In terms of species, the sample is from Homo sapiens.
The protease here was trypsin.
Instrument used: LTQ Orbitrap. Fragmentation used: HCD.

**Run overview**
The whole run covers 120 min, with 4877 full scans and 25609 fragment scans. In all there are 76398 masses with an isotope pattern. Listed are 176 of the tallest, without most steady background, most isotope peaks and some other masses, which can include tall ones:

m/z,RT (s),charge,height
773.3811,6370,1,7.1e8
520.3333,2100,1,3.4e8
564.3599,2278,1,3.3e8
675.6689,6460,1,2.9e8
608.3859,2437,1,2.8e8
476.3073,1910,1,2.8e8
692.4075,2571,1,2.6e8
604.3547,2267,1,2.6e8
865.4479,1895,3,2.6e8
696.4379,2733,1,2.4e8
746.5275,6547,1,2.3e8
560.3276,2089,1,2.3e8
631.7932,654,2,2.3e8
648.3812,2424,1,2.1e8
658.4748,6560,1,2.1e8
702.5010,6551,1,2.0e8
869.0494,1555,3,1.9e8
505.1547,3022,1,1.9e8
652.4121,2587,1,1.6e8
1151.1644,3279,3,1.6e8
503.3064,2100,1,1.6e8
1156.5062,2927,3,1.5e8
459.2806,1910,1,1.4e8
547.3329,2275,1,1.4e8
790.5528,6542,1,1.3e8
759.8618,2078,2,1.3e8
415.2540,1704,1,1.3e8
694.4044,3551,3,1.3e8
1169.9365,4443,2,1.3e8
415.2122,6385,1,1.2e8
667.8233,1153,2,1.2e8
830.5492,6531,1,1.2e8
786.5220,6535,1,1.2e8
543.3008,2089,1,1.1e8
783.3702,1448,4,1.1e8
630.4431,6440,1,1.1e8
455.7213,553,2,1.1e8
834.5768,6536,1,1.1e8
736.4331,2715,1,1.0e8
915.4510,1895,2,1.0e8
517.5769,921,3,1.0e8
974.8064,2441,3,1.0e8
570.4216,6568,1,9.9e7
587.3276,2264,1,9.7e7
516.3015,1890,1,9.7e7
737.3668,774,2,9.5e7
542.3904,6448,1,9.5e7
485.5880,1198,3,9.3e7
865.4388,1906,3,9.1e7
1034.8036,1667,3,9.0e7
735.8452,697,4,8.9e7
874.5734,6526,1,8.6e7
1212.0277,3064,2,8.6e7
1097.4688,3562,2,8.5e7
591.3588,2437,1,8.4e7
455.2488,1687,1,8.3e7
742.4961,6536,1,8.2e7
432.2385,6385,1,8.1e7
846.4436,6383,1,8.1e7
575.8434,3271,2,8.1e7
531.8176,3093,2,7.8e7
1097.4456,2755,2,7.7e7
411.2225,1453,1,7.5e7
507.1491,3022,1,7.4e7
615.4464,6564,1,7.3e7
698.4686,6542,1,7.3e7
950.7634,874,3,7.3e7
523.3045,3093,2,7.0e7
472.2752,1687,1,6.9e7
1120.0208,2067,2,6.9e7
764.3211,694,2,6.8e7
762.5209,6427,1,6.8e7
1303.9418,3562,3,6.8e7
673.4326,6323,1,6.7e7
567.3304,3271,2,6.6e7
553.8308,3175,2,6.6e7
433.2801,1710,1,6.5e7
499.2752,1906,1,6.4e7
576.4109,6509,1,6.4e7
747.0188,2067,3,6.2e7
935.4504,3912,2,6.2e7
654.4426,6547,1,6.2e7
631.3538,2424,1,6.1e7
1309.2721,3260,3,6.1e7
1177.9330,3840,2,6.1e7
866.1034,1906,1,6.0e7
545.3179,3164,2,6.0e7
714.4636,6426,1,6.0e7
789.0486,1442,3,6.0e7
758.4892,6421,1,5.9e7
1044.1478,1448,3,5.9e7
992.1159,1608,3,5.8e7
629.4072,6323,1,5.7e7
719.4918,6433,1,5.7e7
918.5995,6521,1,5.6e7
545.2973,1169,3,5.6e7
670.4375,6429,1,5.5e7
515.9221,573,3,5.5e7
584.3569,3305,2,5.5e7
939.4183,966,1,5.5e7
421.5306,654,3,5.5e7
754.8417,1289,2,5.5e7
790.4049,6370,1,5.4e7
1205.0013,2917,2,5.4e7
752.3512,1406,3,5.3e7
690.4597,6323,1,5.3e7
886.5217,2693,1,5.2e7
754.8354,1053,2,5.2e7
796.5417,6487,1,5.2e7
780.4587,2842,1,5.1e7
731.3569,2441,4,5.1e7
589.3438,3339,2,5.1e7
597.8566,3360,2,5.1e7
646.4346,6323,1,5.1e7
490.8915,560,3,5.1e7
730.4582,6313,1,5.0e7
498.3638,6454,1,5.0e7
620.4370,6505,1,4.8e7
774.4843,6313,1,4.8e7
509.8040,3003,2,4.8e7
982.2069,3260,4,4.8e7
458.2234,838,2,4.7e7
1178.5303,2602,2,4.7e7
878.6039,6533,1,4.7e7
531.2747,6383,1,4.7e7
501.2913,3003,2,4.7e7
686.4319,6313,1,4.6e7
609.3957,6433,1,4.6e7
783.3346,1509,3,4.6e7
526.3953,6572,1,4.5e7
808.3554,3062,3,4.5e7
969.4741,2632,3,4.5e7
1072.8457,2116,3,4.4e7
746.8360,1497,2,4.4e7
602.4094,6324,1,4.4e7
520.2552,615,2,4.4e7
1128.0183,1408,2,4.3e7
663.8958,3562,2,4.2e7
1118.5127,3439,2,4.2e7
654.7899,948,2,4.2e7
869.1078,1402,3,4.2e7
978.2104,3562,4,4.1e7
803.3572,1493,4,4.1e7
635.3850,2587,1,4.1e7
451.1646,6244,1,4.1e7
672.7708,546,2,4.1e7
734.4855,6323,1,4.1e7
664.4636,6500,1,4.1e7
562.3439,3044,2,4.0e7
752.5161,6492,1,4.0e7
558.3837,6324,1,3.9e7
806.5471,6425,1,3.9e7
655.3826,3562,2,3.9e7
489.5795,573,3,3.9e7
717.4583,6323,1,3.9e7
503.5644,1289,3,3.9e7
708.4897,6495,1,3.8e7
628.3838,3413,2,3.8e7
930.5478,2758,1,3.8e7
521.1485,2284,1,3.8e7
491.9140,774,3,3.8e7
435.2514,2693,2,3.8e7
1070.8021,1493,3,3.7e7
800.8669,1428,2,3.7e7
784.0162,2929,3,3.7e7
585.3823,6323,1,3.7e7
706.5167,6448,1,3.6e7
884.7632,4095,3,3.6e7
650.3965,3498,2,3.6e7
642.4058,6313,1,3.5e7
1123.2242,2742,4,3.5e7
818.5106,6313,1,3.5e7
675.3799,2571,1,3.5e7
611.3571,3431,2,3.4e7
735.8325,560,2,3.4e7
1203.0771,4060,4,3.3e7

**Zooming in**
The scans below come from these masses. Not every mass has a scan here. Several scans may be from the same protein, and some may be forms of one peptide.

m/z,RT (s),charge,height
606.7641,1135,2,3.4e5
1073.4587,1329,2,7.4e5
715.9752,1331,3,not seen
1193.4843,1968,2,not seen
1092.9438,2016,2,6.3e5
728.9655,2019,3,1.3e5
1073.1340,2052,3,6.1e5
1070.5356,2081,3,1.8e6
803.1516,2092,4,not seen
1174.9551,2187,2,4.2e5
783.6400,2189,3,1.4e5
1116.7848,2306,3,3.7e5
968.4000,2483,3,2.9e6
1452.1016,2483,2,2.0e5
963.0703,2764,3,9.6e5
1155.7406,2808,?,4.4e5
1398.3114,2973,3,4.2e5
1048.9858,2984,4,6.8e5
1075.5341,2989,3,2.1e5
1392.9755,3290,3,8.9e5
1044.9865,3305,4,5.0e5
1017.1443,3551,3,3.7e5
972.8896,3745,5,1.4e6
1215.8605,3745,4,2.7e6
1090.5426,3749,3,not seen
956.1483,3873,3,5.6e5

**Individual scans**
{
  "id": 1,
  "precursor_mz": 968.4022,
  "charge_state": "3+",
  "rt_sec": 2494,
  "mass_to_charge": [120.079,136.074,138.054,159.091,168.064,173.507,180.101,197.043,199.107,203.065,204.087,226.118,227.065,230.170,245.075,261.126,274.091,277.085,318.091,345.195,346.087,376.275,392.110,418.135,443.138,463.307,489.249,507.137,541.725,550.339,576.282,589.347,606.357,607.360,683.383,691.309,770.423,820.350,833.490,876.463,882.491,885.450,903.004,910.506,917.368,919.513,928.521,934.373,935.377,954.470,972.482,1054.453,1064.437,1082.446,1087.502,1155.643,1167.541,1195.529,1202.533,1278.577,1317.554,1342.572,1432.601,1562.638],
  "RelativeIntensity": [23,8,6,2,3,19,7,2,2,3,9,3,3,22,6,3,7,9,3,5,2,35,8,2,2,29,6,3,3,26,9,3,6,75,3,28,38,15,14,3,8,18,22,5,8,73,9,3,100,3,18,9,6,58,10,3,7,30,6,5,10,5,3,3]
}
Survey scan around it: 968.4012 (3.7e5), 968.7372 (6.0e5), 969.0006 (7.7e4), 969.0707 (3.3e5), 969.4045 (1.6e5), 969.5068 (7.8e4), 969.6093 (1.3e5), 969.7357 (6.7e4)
Interpreted peaks:
376.275: y1 +K(tmt)
463.307: y2 +S
550.339: y3 +S
607.360: y4 +G
770.423: y5 +Y
885.450: y6 +D
972.482: y7 +S
1087.502: y8 +D
1202.533: y9 +D
1317.554: y10 +D
1432.601: y11 +D
345.195: b1 +(tmt)-D
489.249: b3 +SG
576.282: b4 +S
691.309: b5 +D
820.350: b6 +E
935.377: b7 +D
1082.446: b8 +F
1195.529: b9 +L
1342.572: b10 +M(ox)
589.347: y4-18
954.470: y7-18
917.368: b7-18
1064.437: b8-18
1054.453: a8
1167.541: a9
203.065: internal SD
227.065: internal DE-18
245.075: internal DE
261.126: internal LM(ox)
277.085: internal M(ox)E
318.091: internal DDS
346.087: internal DDD
392.110: internal M(ox)ED
507.137: internal M(ox)EDD
120.079: imm F
136.074: imm Y
230.170: whole tag
Peptide call: (tmt)-DSGSDEDFLM(ox)EDDDDSDYGSSK(tmt)
Chance of being right: 99%

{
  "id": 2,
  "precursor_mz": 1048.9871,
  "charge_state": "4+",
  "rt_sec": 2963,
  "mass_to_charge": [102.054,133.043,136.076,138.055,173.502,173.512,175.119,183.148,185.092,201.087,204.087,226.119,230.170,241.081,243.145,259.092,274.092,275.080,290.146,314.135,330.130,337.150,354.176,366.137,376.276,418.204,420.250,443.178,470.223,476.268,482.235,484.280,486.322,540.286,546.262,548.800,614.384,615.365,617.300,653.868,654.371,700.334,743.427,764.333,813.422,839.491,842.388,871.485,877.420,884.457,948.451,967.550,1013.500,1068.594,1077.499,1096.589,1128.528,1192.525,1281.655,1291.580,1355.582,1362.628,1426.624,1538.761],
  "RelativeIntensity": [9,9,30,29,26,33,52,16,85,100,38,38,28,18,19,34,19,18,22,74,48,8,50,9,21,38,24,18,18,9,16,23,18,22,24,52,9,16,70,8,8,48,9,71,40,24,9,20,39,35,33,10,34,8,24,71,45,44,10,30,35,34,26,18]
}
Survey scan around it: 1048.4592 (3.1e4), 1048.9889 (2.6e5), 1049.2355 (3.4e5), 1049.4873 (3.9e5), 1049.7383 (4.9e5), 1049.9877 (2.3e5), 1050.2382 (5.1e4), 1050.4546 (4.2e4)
Interpreted peaks:
175.119: y1 +R
290.146: y2 +D
418.204: y3 +Q
546.262: y4 +Q
617.300: y5 +A
764.333: y6 +M(ox)
877.420: y7 +I
948.451: y8 +A
1077.499: y9 +E
1192.525: y10 +D
1355.582: y11 +Y
1426.624: y12 +A
185.092: b2 +(ac)-AA
314.135: b3 +E
443.178: b4 +E
1281.655: b9
1538.761: b11 +QE
700.334: y6-64
813.422: y7-64
884.457: y8-64
1013.500: y9-64
1128.528: y10-64
1362.628: y12-64
330.130: internal AEE
354.176: internal PQQ
470.223: internal PLGSD
482.235: internal PQQQ
614.384: internal QQK(tmt)
615.365: internal K(tmt)QE
743.427: internal QK(tmt)QE
839.491: internal PQQQK(tmt)
967.550: internal PQQQK(tmt)Q
102.054: imm E
133.043: imm C(cam)
136.076: imm Y
230.170: whole tag
Peptide call: (ac)-AAEEPQQQK(tmt)QEPLGSDSEGVNC(cam)LAYDEAIM(ox)AQQDR
Chance of being right: 99%

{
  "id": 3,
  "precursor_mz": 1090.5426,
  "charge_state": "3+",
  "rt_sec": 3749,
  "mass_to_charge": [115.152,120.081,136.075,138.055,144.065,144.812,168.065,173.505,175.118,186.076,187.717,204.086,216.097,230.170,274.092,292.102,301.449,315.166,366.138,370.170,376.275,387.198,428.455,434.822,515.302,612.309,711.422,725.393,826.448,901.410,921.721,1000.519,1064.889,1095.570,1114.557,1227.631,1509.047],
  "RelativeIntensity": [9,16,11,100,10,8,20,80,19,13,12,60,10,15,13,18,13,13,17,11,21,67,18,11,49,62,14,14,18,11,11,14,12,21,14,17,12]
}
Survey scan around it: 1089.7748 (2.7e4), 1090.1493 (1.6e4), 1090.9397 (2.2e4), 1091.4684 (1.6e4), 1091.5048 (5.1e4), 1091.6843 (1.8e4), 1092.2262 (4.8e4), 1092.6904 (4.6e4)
Interpreted peaks:
175.118: y1 +R
387.198: y3 +PN(deam)
612.309: y5 +PQ
725.393: y6 +L
1095.570: y9 +IEQ
515.302: b3 +(tmt)-VAD
711.422: b5 +PV
826.448: b6 +D
1000.519: b8 +SS
1114.557: b9 +N
1227.631: b10 +L
370.170: y3-17
315.166: internal SNL
230.170: whole tag
Peptide call: (tmt)-VADPVDSSNLDTC(cam)GSISQVIEQLPQPN(deam)R
Chance of being right: 90%

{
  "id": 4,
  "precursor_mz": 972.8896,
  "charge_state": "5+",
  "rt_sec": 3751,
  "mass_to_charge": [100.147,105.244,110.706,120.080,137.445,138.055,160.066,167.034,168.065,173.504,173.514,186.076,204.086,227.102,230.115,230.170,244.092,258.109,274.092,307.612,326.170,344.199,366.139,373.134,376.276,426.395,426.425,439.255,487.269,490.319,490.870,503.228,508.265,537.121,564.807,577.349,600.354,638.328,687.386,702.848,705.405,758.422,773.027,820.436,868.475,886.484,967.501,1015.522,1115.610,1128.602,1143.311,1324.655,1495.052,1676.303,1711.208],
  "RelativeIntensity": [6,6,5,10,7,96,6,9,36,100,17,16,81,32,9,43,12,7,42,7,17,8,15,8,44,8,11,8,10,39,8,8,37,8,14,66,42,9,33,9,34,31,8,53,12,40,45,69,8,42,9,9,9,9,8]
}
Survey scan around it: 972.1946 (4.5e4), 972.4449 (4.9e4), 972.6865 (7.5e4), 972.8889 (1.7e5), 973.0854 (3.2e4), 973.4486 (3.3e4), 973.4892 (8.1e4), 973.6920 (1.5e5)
Interpreted peaks:
376.276: y1 +K(tmt)
490.319: y2 +N
577.349: y3 +S
705.405: y4 +Q
820.436: y5 +D
967.501: y6 +F
1324.655: y9 +EDL
487.269: b2 +(tmt)-EQ
600.354: b3 +L
687.386: b4 +S
758.422: b5 +A
886.484: b6 +Q
1015.522: b7 +E
1128.602: b8 +L
344.199: y4-18^2
868.475: b6-18
227.102: internal PE
230.115: internal TQ
244.092: internal DQ
258.109: internal QE
326.170: internal PEV
373.134: internal QED
439.255: internal PEVL
120.080: imm F
230.170: whole tag
Peptide call: (tmt)-EQLSAQELM(ox)ESGLQIQK(tmt)S(ph)PEPEVLSTQEDLFDQSNK(tmt) with an M+1 precursor
Chance of being right: 50%
Other possibilities: (tmt)-EQLSAQELM(ox)ES(ph)GLQIQK(tmt)SPEPEVLSTQEDLFDQSNK(tmt) with an M+1 precursor (prob. 15%); (tmt)-EQLSAQELM(ox)ESGLQIQK(tmt)SPEPEVLS(ph)TQEDLFDQSNK(tmt) with an M+1 precursor (prob. 10%); (tmt)-EQLSAQELM(ox)ESGLQIQK(tmt)SPEPEVLST(ph)QEDLFDQSNK(tmt) with an M+1 precursor (prob. 5%)
The site of the modification is ambiguous.

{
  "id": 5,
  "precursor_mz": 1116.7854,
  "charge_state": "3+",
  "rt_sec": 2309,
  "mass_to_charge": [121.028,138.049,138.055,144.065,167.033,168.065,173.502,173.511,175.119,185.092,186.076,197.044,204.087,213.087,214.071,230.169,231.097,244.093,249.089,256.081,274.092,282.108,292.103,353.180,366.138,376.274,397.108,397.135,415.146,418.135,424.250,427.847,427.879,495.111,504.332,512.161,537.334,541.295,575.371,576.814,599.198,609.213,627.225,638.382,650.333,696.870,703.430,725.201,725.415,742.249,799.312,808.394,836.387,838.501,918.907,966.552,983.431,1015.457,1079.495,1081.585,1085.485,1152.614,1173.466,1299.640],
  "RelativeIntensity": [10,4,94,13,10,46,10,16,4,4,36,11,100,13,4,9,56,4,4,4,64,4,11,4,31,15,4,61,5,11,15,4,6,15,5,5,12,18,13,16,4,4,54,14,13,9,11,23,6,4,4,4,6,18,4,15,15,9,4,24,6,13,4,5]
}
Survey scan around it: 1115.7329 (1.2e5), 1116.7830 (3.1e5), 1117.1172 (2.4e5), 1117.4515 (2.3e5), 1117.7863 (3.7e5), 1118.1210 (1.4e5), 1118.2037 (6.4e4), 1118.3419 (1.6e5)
Interpreted peaks:
231.097: y2 +PD
725.201: y6
424.250: b2 +(tmt)-GH
537.334: b3 +L
638.382: b4 +T
725.415: b5 +S
838.501: b6 +L
966.552: b7 +Q
1081.585: b8 +D
541.295: b8^2
1152.614: b9 +A
576.814: b9^2
650.333: b10^2 +M(ox)
918.907: b14^2
983.431: b15^2 +E
213.087: y2-18
415.146: y4-98
495.111: y4-18
627.225: y6-98
742.249: y7-98
836.387: b13-18^2
230.169: whole tag
Peptide call: (tmt)-GHLTSLQDAM(ox)C(cam)ETM(ox)EQQLSSDPDS(ph)DPD
Chance of being right: 99%

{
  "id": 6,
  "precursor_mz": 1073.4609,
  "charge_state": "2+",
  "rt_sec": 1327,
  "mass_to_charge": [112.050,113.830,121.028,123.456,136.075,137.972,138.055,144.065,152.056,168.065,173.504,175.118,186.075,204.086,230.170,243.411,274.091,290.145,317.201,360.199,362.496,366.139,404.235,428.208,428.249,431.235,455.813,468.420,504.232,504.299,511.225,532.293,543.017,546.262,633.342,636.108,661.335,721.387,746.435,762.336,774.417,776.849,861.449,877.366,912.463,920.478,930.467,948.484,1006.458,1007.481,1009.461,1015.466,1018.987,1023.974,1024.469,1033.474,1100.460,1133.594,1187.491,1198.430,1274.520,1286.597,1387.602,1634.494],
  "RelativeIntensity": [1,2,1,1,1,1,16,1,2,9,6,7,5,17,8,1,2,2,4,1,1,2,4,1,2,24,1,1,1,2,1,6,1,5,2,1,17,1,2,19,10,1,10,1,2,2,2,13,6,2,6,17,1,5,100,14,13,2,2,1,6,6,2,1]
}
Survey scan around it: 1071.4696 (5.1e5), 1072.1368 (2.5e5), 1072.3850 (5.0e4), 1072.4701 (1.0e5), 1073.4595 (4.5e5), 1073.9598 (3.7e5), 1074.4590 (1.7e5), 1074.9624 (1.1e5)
Interpreted peaks:
175.118: y1 +R
360.199: y4 +GGA
431.235: y5 +A
546.262: y6 +D
762.336: y8 +SE
877.366: y9 +D
1198.430: y12 +PGS(ph)
317.201: b1 +(tmt)-S
404.235: b2 +S
532.293: b3 +Q
661.335: b4 +E
774.417: b5 +L
861.449: b6 +S
948.484: b7 +S
1100.460: y12-98
1187.491: y13-98
1274.520: y14-98
1387.602: y15-98
930.467: b7-18
1286.597: b11-98
504.299: a3
633.342: a4
1024.469: prec-98^2
230.170: whole tag
Peptide call: (tmt)-SSQELSSPGS(ph)DSEDAGGAR
Chance of being right: 99%

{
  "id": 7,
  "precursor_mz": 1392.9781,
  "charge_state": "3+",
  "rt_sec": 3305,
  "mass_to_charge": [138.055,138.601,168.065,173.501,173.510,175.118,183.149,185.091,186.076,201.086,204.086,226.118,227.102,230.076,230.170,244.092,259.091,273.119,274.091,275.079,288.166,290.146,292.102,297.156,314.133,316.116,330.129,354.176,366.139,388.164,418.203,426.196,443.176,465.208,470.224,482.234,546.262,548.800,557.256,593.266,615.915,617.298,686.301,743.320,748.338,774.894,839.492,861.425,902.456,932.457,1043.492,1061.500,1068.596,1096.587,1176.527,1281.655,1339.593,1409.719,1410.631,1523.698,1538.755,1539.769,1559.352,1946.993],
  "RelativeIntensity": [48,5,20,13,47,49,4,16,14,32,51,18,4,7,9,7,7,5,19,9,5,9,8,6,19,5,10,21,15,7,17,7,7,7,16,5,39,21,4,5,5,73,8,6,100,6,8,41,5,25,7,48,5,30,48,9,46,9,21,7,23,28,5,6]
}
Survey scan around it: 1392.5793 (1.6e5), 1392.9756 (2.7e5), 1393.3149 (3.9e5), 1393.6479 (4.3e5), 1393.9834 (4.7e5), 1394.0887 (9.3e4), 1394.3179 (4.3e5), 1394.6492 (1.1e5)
Relative to scan 2, this peptide measures about 16.01 Da lighter. The peaks in common include scan 2's b4, b9, b11, y1, y2, y3, y4 and y5. Moved by the same mass: scan 2's y6 to 748.338, y7 to 861.425, y8 to 932.457, y9 to 1061.500, y10 to 1176.527.
Interpreted peaks:
175.118: y1 +R
290.146: y2 +D
418.203: y3 +Q
546.262: y4 +Q
617.298: y5 +A
748.338: y6 +M
861.425: y7 +I
932.457: y8 +A
1061.500: y9 +E
1176.527: y10 +D
1339.593: y11 +Y
1410.631: y12 +A
1523.698: y13 +L
185.091: b2 +(ac)-AA
314.133: b3 +E
443.176: b4 +E
1281.655: b9
1409.719: b10 +Q
1538.755: b11 +E
273.119: y2-17
1043.492: y9-18
201.086: internal AE
226.118: internal PQ
227.102: internal EP
244.092: internal QD
259.091: internal EE
275.079: internal NC(cam)
330.129: internal AEE
354.176: internal PQQ
388.164: internal NC(cam)L
470.224: internal PLGSD
482.234: internal PQQQ
557.256: internal PLGSDS
839.492: internal PQQQK(tmt)
230.170: whole tag
1539.769: b11 isotope
Peptide call: (ac)-AAEEPQQQK(tmt)QEPLGSDSEGVNC(cam)LAYDEAIMAQQDR
Chance of being right: 99%

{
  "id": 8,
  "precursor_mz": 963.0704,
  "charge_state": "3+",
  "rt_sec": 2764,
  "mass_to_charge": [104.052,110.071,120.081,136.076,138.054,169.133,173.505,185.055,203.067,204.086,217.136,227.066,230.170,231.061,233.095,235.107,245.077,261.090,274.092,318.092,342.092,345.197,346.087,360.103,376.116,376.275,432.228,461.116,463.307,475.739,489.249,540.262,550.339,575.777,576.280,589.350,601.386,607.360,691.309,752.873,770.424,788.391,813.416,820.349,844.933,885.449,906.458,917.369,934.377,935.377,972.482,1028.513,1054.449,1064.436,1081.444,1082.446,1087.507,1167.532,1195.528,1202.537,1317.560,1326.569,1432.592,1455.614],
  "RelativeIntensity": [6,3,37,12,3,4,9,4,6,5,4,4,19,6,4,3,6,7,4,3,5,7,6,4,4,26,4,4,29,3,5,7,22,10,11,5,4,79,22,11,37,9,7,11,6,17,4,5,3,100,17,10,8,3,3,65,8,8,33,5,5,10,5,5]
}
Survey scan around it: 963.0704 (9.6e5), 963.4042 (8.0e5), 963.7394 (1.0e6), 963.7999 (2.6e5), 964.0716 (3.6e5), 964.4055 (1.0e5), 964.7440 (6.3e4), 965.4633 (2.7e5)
Against scan 1, this peptide measures about 16.00 Da lighter. Recurring here: that scan's y4, y5, y6, y7, y8, y9, y10 and y11. Moved by the same mass: that scan's b10 to 1326.569.
Interpreted peaks:
376.275: y1 +K(tmt)
463.307: y2 +S
550.339: y3 +S
607.360: y4 +G
770.424: y5 +Y
885.449: y6 +D
972.482: y7 +S
1087.507: y8 +D
1202.537: y9 +D
1317.560: y10 +D
1432.592: y11 +D
345.197: b1 +(tmt)-D
432.228: b2 +S
489.249: b3 +G
576.280: b4 +S
691.309: b5 +D
820.349: b6 +E
935.377: b7 +D
1082.446: b8 +F
1195.528: b9 +L
1326.569: b10 +M
1455.614: b11 +E
589.350: y4-18
917.369: b7-18
1064.436: b8-18
1054.449: a8
1167.532: a9
185.055: internal SD-18
203.067: internal SD
227.066: internal DE-18
231.061: internal DD
233.095: internal ME-28
245.077: internal DE
261.090: internal ME
318.092: internal DDS
342.092: internal DED-18
346.087: internal DDD
360.103: internal DED
376.116: internal MED
461.116: internal DDDD
104.052: imm M
120.081: imm F
136.076: imm Y
230.170: whole tag
Peptide call: (tmt)-DSGSDEDFLMEDDDDSDYGSSK(tmt)
Chance of being right: 99%

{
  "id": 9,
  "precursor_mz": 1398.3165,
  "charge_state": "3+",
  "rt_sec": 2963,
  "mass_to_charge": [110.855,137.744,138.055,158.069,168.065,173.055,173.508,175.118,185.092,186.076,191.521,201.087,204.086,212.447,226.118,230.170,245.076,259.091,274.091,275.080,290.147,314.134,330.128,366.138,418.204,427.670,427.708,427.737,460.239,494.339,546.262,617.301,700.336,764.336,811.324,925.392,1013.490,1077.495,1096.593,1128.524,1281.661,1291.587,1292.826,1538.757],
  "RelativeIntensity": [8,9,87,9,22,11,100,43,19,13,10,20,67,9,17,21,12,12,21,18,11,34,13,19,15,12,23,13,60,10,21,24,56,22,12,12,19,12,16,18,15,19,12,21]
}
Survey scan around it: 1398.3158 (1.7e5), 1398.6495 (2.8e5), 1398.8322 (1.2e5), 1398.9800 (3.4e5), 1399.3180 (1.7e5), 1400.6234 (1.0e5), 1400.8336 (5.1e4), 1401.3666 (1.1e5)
The same neutral mass as scan 2, in a different charge state and at about the same time. The peaks in common include scan 2's b11, y1, y2, y3, y4, y5, y6 and y9.
Interpreted peaks:
175.118: y1 +R
290.147: y2 +D
418.204: y3 +Q
546.262: y4 +Q
617.301: y5 +A
764.336: y6 +M(ox)
1077.495: y9 +EAI
185.092: b2 +(ac)-AA
314.134: b3 +E
1281.661: b9
1538.757: b11 +QE
700.336: y6-64
1128.524: y10-64
1291.587: y11-64
330.128: internal AEE
230.170: whole tag
Peptide call: (ac)-AAEEPQQQK(tmt)QEPLGSDSEGVNC(cam)LAYDEAIM(ox)AQQDR
Chance of being right: 90%

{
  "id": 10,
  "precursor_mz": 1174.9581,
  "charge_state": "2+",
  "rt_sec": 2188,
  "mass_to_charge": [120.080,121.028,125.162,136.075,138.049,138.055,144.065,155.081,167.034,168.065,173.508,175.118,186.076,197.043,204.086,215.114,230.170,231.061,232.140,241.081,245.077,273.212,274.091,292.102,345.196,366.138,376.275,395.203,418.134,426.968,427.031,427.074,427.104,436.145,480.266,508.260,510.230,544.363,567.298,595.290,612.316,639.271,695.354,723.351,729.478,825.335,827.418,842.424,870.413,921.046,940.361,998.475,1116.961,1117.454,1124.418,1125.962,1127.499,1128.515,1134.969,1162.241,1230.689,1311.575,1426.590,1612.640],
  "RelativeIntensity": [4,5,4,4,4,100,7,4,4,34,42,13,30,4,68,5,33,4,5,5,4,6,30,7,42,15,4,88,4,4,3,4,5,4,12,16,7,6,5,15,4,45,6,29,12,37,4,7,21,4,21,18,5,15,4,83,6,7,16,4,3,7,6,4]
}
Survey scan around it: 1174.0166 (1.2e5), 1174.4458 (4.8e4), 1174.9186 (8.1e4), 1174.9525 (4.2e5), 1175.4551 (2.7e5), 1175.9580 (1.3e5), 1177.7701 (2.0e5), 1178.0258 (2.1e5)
Interpreted peaks:
175.118: y1 +R
232.140: y2 +G
395.203: y3 +Y
510.230: y4 +D
639.271: y5 +E
825.335: y7 +AD
940.361: y8 +D
345.196: b1 +(tmt)-D
508.260: b2 +Y
595.290: b3 +S
723.351: b4 +Q
870.413: b5 +F
998.475: b6 +Q
215.114: y2-17
1124.418: y10-98
1311.575: b9-98
1426.590: b10-98
480.266: a2
567.298: a3
695.354: a4
842.424: a5
1125.962: prec-98^2
231.061: internal DD
245.077: internal DE
120.080: imm F
136.075: imm Y
230.170: whole tag
Peptide call: (tmt)-DYSQFQES(ph)DDADEDYGR
Chance of being right: 99%

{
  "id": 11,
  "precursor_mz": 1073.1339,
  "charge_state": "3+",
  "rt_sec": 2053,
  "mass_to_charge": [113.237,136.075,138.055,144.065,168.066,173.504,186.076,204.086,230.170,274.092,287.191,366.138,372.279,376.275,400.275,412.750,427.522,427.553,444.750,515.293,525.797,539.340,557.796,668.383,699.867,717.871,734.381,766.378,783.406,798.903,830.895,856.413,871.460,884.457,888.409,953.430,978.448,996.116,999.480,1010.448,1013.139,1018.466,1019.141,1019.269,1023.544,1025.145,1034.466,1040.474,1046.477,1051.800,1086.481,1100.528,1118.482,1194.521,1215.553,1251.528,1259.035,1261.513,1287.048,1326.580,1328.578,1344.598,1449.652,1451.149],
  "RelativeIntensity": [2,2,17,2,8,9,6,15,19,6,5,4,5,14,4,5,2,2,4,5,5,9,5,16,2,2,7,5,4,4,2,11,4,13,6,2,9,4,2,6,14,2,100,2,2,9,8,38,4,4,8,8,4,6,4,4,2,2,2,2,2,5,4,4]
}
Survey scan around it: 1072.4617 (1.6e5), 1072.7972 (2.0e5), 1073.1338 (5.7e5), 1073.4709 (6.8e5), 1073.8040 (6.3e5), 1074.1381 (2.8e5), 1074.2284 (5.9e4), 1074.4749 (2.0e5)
Interpreted peaks:
376.275: y1 +K(tmt)
539.340: y2 +Y
668.383: y3 +E
783.406: y4 +D
884.457: y5 +T
999.480: y6 +D
1100.528: y7 +T
1215.553: y8 +D
1344.598: y9 +E
287.191: b1 +(tmt)-G
400.275: b2 +L
444.750: b7^2
557.796: b9^2 +PE
766.378: y4-17
1326.580: y9-18
1194.521: y18-98^2
1251.528: y20-98^2
1287.048: y21-98^2
871.460: b7-17
830.895: b14-98^2
888.409: b15-98^2
1010.448: b17-98^2
1118.482: b19-98^2
372.279: a2
1040.474: prec-98^3
1051.800: prec-64^3
136.075: imm Y
230.170: whole tag
Peptide call: (tmt)-GLM(ox)AGGRPEGQYS(ph)EDEDTDTDEYK(tmt)
Chance of being right: 99%

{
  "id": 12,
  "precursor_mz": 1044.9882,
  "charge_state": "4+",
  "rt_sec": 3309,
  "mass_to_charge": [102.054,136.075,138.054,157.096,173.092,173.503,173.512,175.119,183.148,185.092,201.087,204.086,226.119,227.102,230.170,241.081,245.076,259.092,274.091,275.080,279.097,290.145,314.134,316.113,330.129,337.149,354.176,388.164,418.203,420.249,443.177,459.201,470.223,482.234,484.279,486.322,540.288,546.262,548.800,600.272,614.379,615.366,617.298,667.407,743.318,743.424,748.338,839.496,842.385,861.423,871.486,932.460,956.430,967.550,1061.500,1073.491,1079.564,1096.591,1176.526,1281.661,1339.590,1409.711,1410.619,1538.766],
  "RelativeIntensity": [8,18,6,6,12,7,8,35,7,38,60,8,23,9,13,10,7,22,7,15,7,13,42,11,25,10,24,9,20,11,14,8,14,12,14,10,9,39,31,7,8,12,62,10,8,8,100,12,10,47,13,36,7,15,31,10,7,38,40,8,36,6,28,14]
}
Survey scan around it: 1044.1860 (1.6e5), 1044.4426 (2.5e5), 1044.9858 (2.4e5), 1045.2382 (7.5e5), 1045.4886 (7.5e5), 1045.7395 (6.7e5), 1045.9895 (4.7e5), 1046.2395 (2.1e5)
Same neutral mass as scan 7, in a different charge state and at about the same time. The peaks in common include that scan's y5, y6, y7, y8, y9, y10, y11 and y12.
Interpreted peaks:
175.119: y1 +R
290.145: y2 +D
418.203: y3 +Q
546.262: y4 +Q
617.298: y5 +A
748.338: y6 +M
861.423: y7 +I
932.460: y8 +A
1061.500: y9 +E
1176.526: y10 +D
1339.590: y11 +Y
1410.619: y12 +A
185.092: b2 +(ac)-AA
314.134: b3 +E
443.177: b4 +E
1281.661: b9
1409.711: b10 +Q
1538.766: b11 +E
600.272: y5-17
157.096: a2
173.092: internal AE-28
201.087: internal AE
226.119: internal PQ
227.102: internal EP
241.081: internal EE-18
245.076: internal DE
259.092: internal EE
275.080: internal NC(cam)
279.097: internal YD
316.113: internal DEA
330.129: internal AEE
354.176: internal PQQ
388.164: internal NC(cam)L
459.201: internal NC(cam)LA
470.223: internal PLGSD
482.234: internal PQQQ
486.322: internal QK(tmt)
614.379: internal QQK(tmt)
615.366: internal K(tmt)QE
743.424: internal QK(tmt)QE
839.496: internal PQQQK(tmt)
967.550: internal PQQQK(tmt)Q
102.054: imm E
136.075: imm Y
230.170: whole tag
Peptide call: (ac)-AAEEPQQQK(tmt)QEPLGSDSEGVNC(cam)LAYDEAIMAQQDR
Chance of being right: 99%

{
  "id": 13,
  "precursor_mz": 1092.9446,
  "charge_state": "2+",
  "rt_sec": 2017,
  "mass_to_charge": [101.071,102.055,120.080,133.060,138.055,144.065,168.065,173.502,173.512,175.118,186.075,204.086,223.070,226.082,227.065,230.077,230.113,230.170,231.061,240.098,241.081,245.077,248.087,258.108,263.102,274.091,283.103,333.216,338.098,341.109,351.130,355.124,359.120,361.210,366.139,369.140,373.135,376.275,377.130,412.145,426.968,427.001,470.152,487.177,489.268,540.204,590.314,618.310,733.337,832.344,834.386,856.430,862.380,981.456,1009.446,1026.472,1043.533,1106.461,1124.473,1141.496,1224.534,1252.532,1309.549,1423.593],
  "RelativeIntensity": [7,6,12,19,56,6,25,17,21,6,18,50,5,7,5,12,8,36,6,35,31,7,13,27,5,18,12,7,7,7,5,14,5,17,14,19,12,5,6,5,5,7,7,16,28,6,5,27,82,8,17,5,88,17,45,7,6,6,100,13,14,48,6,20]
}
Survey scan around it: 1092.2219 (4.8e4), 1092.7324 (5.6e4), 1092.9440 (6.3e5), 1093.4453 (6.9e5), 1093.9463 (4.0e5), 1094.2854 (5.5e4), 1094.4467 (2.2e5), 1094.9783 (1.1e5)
Interpreted peaks:
133.060: y1 +N
248.087: y2 +D
377.130: y3 +E
361.210: b1 +(tmt)-M
489.268: b2 +Q
618.310: b3 +E
733.337: b4 +D
862.380: b5 +E
1009.446: b6 +F
1124.473: b7 +D
1252.532: b8 +Q
1309.549: b9 +G
1423.593: b10 +N
230.077: y2-18
231.061: y2-17
359.120: y3-18
487.177: y4-18
1106.461: b7-18
333.216: a1
590.314: a3
834.386: a5
981.456: a6
1224.534: a8
227.065: internal ED-18
230.113: internal QE-28
240.098: internal QE-18
245.077: internal ED
258.108: internal QE
263.102: internal FD
355.124: internal QED-18
373.135: internal QED
101.071: imm Q
102.055: imm E
120.080: imm F
230.170: whole tag
Peptide call: (tmt)-MQEDEFDQGNQEQEDN
Chance of being right: 99%

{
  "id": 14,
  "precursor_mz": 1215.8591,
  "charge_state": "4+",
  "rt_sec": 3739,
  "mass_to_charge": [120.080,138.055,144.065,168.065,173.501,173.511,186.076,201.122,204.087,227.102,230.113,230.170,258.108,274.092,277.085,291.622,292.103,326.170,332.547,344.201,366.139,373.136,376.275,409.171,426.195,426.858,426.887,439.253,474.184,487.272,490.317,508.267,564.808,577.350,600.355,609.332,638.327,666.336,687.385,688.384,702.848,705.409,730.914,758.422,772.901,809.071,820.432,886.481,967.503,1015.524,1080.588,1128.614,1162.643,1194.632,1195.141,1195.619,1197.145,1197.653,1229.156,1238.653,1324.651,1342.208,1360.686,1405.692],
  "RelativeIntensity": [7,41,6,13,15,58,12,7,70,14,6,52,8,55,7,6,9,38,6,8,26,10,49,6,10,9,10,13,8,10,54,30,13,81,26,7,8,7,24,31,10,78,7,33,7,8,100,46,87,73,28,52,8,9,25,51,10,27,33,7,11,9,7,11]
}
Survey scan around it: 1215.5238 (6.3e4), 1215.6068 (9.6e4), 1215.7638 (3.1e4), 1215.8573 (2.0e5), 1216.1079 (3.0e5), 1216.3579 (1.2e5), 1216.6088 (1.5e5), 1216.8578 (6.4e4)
Interpreted peaks:
376.275: y1 +K(tmt)
490.317: y2 +N
577.350: y3 +S
705.409: y4 +Q
820.432: y5 +D
967.503: y6 +F
1080.588: y7 +L
1195.619: y8 +D
1324.651: y9 +E
487.272: b2 +(tmt)-EQ
600.355: b3 +L
687.385: b4 +S
758.422: b5 +A
886.481: b6 +Q
1015.524: b7 +E
1128.614: b8 +L
688.384: y4-17
344.201: y4-18^2
1229.156: b18-98^2
1342.208: b20-98^2
201.122: internal LS
227.102: internal PE
230.113: internal TQ
258.108: internal QE
277.085: internal M(ox)E
326.170: internal PEV
373.136: internal QED
439.253: internal PEVL
474.184: internal TQED
120.080: imm F
230.170: whole tag
Peptide call: (tmt)-EQLSAQELM(ox)ESGLQIQK(tmt)S(ph)PEPEVLSTQEDLFDQSNK(tmt) with an M+1 precursor
Chance of being right: 75%
Other possibilities: (tmt)-EQLSAQELM(ox)ES(ph)GLQIQK(tmt)SPEPEVLSTQEDLFDQSNK(tmt) with an M+1 precursor (prob. 20%)
The site of the modification is ambiguous.

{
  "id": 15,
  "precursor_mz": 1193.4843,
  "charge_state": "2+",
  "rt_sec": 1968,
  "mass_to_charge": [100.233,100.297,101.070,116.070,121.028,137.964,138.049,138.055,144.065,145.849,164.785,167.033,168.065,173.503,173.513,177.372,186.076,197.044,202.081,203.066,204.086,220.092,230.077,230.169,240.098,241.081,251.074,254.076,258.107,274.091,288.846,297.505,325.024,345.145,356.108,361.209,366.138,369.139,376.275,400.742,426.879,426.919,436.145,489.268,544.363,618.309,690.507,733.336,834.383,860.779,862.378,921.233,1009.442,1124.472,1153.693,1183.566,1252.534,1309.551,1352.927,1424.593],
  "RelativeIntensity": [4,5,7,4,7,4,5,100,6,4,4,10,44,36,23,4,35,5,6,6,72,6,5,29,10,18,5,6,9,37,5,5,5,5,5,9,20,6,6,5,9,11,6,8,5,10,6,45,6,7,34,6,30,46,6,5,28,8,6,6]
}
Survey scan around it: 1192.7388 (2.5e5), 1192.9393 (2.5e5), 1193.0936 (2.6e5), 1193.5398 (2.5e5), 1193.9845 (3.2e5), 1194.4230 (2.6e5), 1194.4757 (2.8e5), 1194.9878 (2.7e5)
Compared with scan 13, the neutral mass is about 201.08 Da heavier. Shared peaks include scan 13's b2, b3, b4, b5, b6, b7, b8 and b9.
Interpreted peaks:
220.092: y2 +SN
361.209: b1 +(tmt)-M
489.268: b2 +Q
618.309: b3 +E
733.336: b4 +D
862.378: b5 +E
1009.442: b6 +F
1124.472: b7 +D
1252.534: b8 +Q
1309.551: b9 +G
202.081: y2-18
203.066: y2-17
834.383: a5
101.070: imm Q
230.169: whole tag
Peptide call: (tmt)-MQEDEFDQGNQEQEDNSN
Chance of being right: 99%

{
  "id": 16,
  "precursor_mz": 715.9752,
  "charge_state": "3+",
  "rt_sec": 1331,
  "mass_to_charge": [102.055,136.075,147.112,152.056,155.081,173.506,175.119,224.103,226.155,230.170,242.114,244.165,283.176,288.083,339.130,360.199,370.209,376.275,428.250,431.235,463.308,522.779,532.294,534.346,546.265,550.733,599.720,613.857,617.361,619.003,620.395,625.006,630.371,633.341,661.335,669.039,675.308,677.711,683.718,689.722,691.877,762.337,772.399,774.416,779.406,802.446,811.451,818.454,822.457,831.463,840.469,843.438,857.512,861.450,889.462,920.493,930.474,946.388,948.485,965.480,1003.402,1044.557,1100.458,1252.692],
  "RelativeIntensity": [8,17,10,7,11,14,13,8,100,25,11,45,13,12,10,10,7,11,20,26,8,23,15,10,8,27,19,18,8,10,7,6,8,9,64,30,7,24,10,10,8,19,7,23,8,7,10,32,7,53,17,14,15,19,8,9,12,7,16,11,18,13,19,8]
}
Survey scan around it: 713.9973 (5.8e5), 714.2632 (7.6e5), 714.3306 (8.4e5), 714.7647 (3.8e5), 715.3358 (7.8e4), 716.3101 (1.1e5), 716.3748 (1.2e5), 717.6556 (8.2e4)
The same neutral mass as scan 6, at another charge and at about the same time. Shared peaks include scan 6's b5, b6, b7, y1, y4, y5, y6 and y8.
Interpreted peaks:
175.119: y1 +R
360.199: y4 +GGA
431.235: y5 +A
546.265: y6 +D
675.308: y7 +E
762.337: y8 +S
599.720: y12^2
532.294: b3 +(tmt)-SSQ
661.335: b4 +E
774.416: b5 +L
861.450: b6 +S
948.485: b7 +S
946.388: y10-98
1003.402: y11-98
1100.458: y12-98
550.733: y12-98^2
843.438: b6-18
930.474: b7-18
633.341: a4
920.493: a7
224.103: internal SPG-18
242.114: internal SPG
102.055: imm E
230.170: whole tag
Peptide call: (tmt)-SSQELSSPGS(ph)DSEDAGGAR
Chance of being right: 95%

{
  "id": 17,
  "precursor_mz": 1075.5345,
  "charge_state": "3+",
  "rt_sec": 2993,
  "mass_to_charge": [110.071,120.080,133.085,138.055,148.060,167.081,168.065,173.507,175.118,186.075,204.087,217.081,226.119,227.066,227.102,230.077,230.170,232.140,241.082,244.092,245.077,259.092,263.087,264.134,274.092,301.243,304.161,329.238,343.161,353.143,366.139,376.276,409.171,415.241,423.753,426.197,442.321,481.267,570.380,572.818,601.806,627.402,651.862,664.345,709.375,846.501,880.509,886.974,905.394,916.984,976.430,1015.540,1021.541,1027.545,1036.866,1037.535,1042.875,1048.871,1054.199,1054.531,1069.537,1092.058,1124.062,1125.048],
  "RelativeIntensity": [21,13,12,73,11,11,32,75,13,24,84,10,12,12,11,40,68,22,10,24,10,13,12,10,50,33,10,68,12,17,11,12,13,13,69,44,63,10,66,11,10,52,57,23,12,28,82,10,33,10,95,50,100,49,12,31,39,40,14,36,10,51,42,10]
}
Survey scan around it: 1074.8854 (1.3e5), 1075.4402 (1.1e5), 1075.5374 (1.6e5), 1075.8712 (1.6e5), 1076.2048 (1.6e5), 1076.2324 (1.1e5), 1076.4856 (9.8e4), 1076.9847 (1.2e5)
Interpreted peaks:
175.118: y1 +R
232.140: y2 +G
846.501: y5 +QK(tmt)E
423.753: y5^2
481.267: y6^2 +D
651.862: y9^2 +VLE
709.375: y10^2 +D
1124.062: y18^2
329.238: b1 +(tmt)-V
442.321: b2 +I
570.380: b3 +Q
627.402: b4 +G
415.241: y5-17^2
1092.058: y18-64^2
880.509: b7-98
301.243: a1
1042.875: prec-98^3
1054.199: prec-64^3
1069.537: prec-18^3
230.170: whole tag
1054.531: prec-64^3 isotope
Peptide call: (tmt)-VIQGPSS(ph)PQGEAM(ox)VTDVLEDQK(tmt)EGR
Chance of being right: 65%
Other possibilities: (tmt)-VIQGPS(ph)SPQGEAM(ox)VTDVLEDQK(tmt)EGR (prob. 15%); (tmt)-VIQGPSS(ph)P(ox)QGEAMVTDVLEDQK(tmt)EGR (prob. 10%)
The site of the modification is ambiguous.

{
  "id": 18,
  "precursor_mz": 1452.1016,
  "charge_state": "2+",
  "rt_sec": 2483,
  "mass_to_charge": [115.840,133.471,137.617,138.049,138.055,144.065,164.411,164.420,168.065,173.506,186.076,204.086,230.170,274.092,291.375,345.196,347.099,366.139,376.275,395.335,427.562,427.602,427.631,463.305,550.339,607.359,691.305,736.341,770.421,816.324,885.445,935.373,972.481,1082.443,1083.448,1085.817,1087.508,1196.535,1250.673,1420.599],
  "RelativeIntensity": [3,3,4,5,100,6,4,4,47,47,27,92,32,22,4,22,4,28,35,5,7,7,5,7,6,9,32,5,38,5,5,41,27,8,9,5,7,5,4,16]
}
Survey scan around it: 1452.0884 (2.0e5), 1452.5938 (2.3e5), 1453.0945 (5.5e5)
The same neutral mass as scan 1, in a different charge state and at about the same time. Shared peaks include that scan's y1, y2, y3, y4, y5, y6, y7 and y8.
Interpreted peaks:
376.275: y1 +K(tmt)
463.305: y2 +S
550.339: y3 +S
607.359: y4 +G
770.421: y5 +Y
885.445: y6 +D
972.481: y7 +S
1087.508: y8 +D
345.196: b1 +(tmt)-D
691.305: b5
935.373: b7 +ED
1082.443: b8 +F
230.170: whole tag
1083.448: b8 isotope
Peptide call: (tmt)-DSGSDEDFLM(ox)EDDDDSDYGSSK(tmt)
Chance of being right: 99%

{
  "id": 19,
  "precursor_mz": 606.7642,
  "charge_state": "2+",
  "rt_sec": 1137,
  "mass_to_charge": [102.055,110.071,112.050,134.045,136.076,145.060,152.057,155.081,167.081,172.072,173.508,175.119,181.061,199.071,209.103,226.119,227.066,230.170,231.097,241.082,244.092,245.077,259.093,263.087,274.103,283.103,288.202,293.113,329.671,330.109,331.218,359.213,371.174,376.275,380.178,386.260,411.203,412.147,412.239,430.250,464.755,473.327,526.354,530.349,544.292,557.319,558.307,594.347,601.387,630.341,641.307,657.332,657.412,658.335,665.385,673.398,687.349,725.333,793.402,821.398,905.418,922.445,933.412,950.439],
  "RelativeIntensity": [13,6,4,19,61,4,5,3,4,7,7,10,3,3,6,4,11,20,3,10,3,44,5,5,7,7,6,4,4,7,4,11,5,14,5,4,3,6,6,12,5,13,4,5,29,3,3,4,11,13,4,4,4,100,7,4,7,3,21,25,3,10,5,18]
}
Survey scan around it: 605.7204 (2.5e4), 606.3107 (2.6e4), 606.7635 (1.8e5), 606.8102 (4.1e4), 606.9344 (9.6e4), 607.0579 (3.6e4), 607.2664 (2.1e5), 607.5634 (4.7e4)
Interpreted peaks:
134.045: y1 +D
263.087: y2 +E
359.213: b1 +(tmt)-E
430.250: b2 +A
544.292: b3 +N
658.335: b4 +N
821.398: b5 +Y
950.439: b6 +E
245.077: y2-18
412.239: b2-18
641.307: b4-17
933.412: b6-17
331.218: a1
630.341: a4
793.402: a5
922.445: a6
231.097: internal EE-28
241.082: internal EE-18
259.093: internal EE
293.113: internal YE
102.055: imm E
136.076: imm Y
230.170: whole tag
Peptide call: (tmt)-EANNYEED
Chance of being right: 99%

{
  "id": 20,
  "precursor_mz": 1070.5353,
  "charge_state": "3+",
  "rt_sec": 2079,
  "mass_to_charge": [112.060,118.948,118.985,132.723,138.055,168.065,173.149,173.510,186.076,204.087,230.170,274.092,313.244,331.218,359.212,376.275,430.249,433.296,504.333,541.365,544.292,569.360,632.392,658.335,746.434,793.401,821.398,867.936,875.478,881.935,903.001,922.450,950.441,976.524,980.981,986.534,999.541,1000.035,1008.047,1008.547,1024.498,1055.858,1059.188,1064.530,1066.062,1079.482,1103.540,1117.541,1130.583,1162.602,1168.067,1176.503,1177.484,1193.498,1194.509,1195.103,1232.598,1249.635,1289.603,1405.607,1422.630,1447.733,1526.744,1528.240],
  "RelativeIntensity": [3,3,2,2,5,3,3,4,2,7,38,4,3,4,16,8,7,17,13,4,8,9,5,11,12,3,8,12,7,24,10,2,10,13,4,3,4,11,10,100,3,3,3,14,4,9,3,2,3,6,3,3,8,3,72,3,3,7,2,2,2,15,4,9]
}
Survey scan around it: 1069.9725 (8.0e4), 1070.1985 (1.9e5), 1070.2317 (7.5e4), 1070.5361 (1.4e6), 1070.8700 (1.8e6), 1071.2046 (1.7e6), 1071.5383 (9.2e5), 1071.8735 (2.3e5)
Against scan 19, the neutral mass is about 1997.07 Da heavier. Shared peaks include that scan's b1, b2, b3, b4, b5 and b6.
Interpreted peaks:
376.275: y1 +K(tmt)
433.296: y2 +G
504.333: y3 +A
632.392: y4 +Q
746.434: y5 +N
875.478: y6 +E
976.524: y7 +T
1162.602: y8 +W
1249.635: y9 +S
1447.733: y11 +PT
903.001: y12^2 +K(tmt)
1008.547: y14^2 +PN
1066.062: y15^2 +D
1130.583: y16^2 +E
1195.103: y17^2 +E
359.212: b1 +(tmt)-E
430.249: b2 +A
544.292: b3 +N
658.335: b4 +N
821.398: b5 +Y
950.441: b6 +E
1079.482: b7 +E
1194.509: b8 +D
1405.607: b10 +PN
881.935: b11^2 +K(tmt)
980.981: b13^2 +PT
1024.498: b14^2 +S
1117.541: b15^2 +W
1168.067: b16^2 +T
1289.603: b18^2 +EN
999.541: y14-18^2
1000.035: y14-17^2
1176.503: b8-18
1177.484: b8-17
331.218: a1
793.401: a5
922.450: a6
1064.530: prec-18^3
569.360: internal PNK(tmt)
230.170: whole tag
Peptide call: (tmt)-EANNYEEDPNK(tmt)PTSWTENQAGK(tmt)
Chance of being right: 99%

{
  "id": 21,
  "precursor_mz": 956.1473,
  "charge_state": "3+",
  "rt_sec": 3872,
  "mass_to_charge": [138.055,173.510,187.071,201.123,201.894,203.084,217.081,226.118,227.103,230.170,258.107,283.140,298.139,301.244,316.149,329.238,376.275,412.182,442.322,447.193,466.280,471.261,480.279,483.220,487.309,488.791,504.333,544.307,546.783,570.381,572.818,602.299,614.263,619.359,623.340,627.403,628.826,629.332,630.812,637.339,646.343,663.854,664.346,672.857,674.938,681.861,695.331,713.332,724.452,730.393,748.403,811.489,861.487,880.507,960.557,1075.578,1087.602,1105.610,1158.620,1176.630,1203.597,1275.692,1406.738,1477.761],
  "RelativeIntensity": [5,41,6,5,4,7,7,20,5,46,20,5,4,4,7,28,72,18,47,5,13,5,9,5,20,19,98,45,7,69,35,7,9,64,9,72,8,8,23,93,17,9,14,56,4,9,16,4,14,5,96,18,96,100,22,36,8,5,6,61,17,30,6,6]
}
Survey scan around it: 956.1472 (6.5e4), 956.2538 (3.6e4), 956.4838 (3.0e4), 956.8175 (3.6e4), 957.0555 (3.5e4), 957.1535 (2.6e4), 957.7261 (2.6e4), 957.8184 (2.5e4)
Interpreted peaks:
376.275: y1 +K(tmt)
504.333: y2 +Q
619.359: y3 +D
748.403: y4 +E
861.487: y5 +L
960.557: y6 +V
1075.578: y7 +D
1176.630: y8 +T
1275.692: y9 +V
1406.738: y10 +M
329.238: b1 +(tmt)-V
442.322: b2 +I
570.381: b3 +Q
627.403: b4 +G
724.452: b5 +P
811.489: b6 +S
1203.597: b9 +S(ph)PQ
487.309: y2-17
730.393: y4-18
1158.620: y8-18
880.507: b7-98
1105.610: b9-98
301.244: a1
187.071: internal GE
201.123: internal VT
203.084: internal AM
217.081: internal TD
226.118: internal PQ
258.107: internal GEA
283.140: internal QGP
298.139: internal VTD-18
316.149: internal VTD
412.182: internal PQGE
447.193: internal MVTD
483.220: internal PQGEA
614.263: internal PQGEAM
230.170: whole tag
Peptide call: (tmt)-VIQGPSS(ph)PQGEAMVTDVLEDQK(tmt)
Chance of being right: 98%

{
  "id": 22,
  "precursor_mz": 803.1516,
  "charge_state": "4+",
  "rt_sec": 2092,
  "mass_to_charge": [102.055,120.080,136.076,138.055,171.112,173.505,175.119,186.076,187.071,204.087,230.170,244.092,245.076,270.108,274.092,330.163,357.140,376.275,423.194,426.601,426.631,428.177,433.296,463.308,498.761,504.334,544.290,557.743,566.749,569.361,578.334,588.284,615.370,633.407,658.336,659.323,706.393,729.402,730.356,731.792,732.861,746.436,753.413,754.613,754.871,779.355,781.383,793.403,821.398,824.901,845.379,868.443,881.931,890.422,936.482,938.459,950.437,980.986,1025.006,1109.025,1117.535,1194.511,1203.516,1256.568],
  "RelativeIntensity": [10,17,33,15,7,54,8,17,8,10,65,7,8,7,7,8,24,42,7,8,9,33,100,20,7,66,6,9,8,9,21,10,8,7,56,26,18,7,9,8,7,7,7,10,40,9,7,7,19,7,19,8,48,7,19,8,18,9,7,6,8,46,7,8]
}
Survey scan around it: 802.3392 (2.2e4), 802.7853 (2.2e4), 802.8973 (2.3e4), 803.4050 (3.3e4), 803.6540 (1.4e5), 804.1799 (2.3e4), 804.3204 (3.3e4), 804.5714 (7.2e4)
Same neutral mass as scan 20, in a different charge state and at about the same time. Shared peaks include that scan's b8, b11^2, b13^2, b15^2, y1, y2, y3 and y5.
Interpreted peaks:
376.275: y1 +K(tmt)
433.296: y2 +G
504.334: y3 +A
746.436: y5 +NQ
544.290: b3 +(tmt)-EAN
658.336: b4 +N
821.398: b5 +Y
950.437: b6 +E
1194.511: b8 +ED
881.931: b11^2 +PNK(tmt)
980.986: b13^2 +PT
1117.535: b15^2 +SW
615.370: y4-17
729.402: y5-17
1109.025: b15-17^2
793.403: a5
244.092: internal EN
245.076: internal ED
569.361: internal PNK(tmt)
102.055: imm E
136.076: imm Y
230.170: whole tag
Peptide call: (tmt)-EANNYEEDPNK(tmt)PTSWTENQAGK(tmt)
Chance of being right: 99%

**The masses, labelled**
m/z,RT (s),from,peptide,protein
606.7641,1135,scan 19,(tmt)-EANNYEED,SCG3
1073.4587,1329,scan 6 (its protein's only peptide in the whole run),(tmt)-SSQELSSPGS(ph)DSEDAGGAR,MAPK8IP2 (rests on one peptide)
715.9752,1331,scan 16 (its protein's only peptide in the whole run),(tmt)-SSQELSSPGS(ph)DSEDAGGAR,MAPK8IP2 (rests on one peptide)
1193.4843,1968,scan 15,(tmt)-MQEDEFDQGNQEQEDNSN,SPARCL1
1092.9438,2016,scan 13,(tmt)-MQEDEFDQGNQEQEDN,SPARCL1
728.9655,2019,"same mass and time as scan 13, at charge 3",(tmt)-MQEDEFDQGNQEQEDN,SPARCL1
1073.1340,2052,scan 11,(tmt)-GLM(ox)AGGRPEGQYS(ph)EDEDTDTDEYK(tmt),RIC8A
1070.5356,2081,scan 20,(tmt)-EANNYEEDPNK(tmt)PTSWTENQAGK(tmt),SCG3
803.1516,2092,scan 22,(tmt)-EANNYEEDPNK(tmt)PTSWTENQAGK(tmt),SCG3
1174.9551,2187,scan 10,(tmt)-DYSQFQES(ph)DDADEDYGR,NUCKS1
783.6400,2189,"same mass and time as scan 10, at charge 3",(tmt)-DYSQFQES(ph)DDADEDYGR,NUCKS1
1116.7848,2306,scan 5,(tmt)-GHLTSLQDAM(ox)C(cam)ETM(ox)EQQLSSDPDS(ph)DPD,RIC8A
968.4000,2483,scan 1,(tmt)-DSGSDEDFLM(ox)EDDDDSDYGSSK(tmt),NUCKS1
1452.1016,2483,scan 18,(tmt)-DSGSDEDFLM(ox)EDDDDSDYGSSK(tmt),NUCKS1
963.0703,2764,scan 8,(tmt)-DSGSDEDFLMEDDDDSDYGSSK(tmt),NUCKS1
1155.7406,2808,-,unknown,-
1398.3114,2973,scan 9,(ac)-AAEEPQQQK(tmt)QEPLGSDSEGVNC(cam)LAYDEAIM(ox)AQQDR,OTUB1
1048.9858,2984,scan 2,(ac)-AAEEPQQQK(tmt)QEPLGSDSEGVNC(cam)LAYDEAIM(ox)AQQDR,OTUB1
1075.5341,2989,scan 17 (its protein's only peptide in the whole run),(tmt)-VIQGPSS(ph)PQGEAM(ox)VTDVLEDQK(tmt)EGR (site uncertain),TP53BP1 (rests on one peptide)
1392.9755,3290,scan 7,(ac)-AAEEPQQQK(tmt)QEPLGSDSEGVNC(cam)LAYDEAIMAQQDR,OTUB1
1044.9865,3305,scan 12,(ac)-AAEEPQQQK(tmt)QEPLGSDSEGVNC(cam)LAYDEAIMAQQDR,OTUB1
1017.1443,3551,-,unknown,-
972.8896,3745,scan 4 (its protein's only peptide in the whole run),(tmt)-EQLSAQELM(ox)ESGLQIQK(tmt)S(ph)PEPEVLSTQEDLFDQSNK(tmt) with an M+1 precursor (only a guess),"TP53BP1, if the peptide is right (rests on one peptide)"
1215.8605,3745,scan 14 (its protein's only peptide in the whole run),(tmt)-EQLSAQELM(ox)ESGLQIQK(tmt)S(ph)PEPEVLSTQEDLFDQSNK(tmt) with an M+1 precursor (site uncertain),TP53BP1 (rests on one peptide)
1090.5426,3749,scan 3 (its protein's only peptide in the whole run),(tmt)-VADPVDSSNLDTC(cam)GSISQVIEQLPQPN(deam)R,TP53BP1 (rests on one peptide)
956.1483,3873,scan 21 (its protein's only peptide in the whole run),(tmt)-VIQGPSS(ph)PQGEAMVTDVLEDQK(tmt),TP53BP1 (rests on one peptide)

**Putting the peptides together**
- Scans 1, 8, 10 and 18: 2 peptides of Nuclear ubiquitous casein and cyclin-dependent kinase substrate 1 (NUCKS1, Q9H1E3). These scans cover residues 12-28 and 129-150 of its 243 residues.
- Scans 3, 14, 17 and 21: 4 peptides of TP53-binding protein 1 (TP53BP1, Q12888). These scans cover residues 89-116, 277-312 and 1108-1132 of its 1972 residues. Scan 4 may belong here too.
- Scans 5 and 11: 2 peptides of Chaperone Ric-8A (RIC8A, Q9NPQ8). These scans cover residues 424-447 and 505-531 of its 531 residues.
- Scans 13 and 15: 2 peptides of SPARC-like protein 1 (SPARCL1, Q14515). These scans cover residues 256-273 of its 664 residues.
- Scans 19, 20 and 22: 2 peptides of Secretogranin-3 (SCG3, Q8WXD2). These scans cover residues 204-225 of its 468 residues.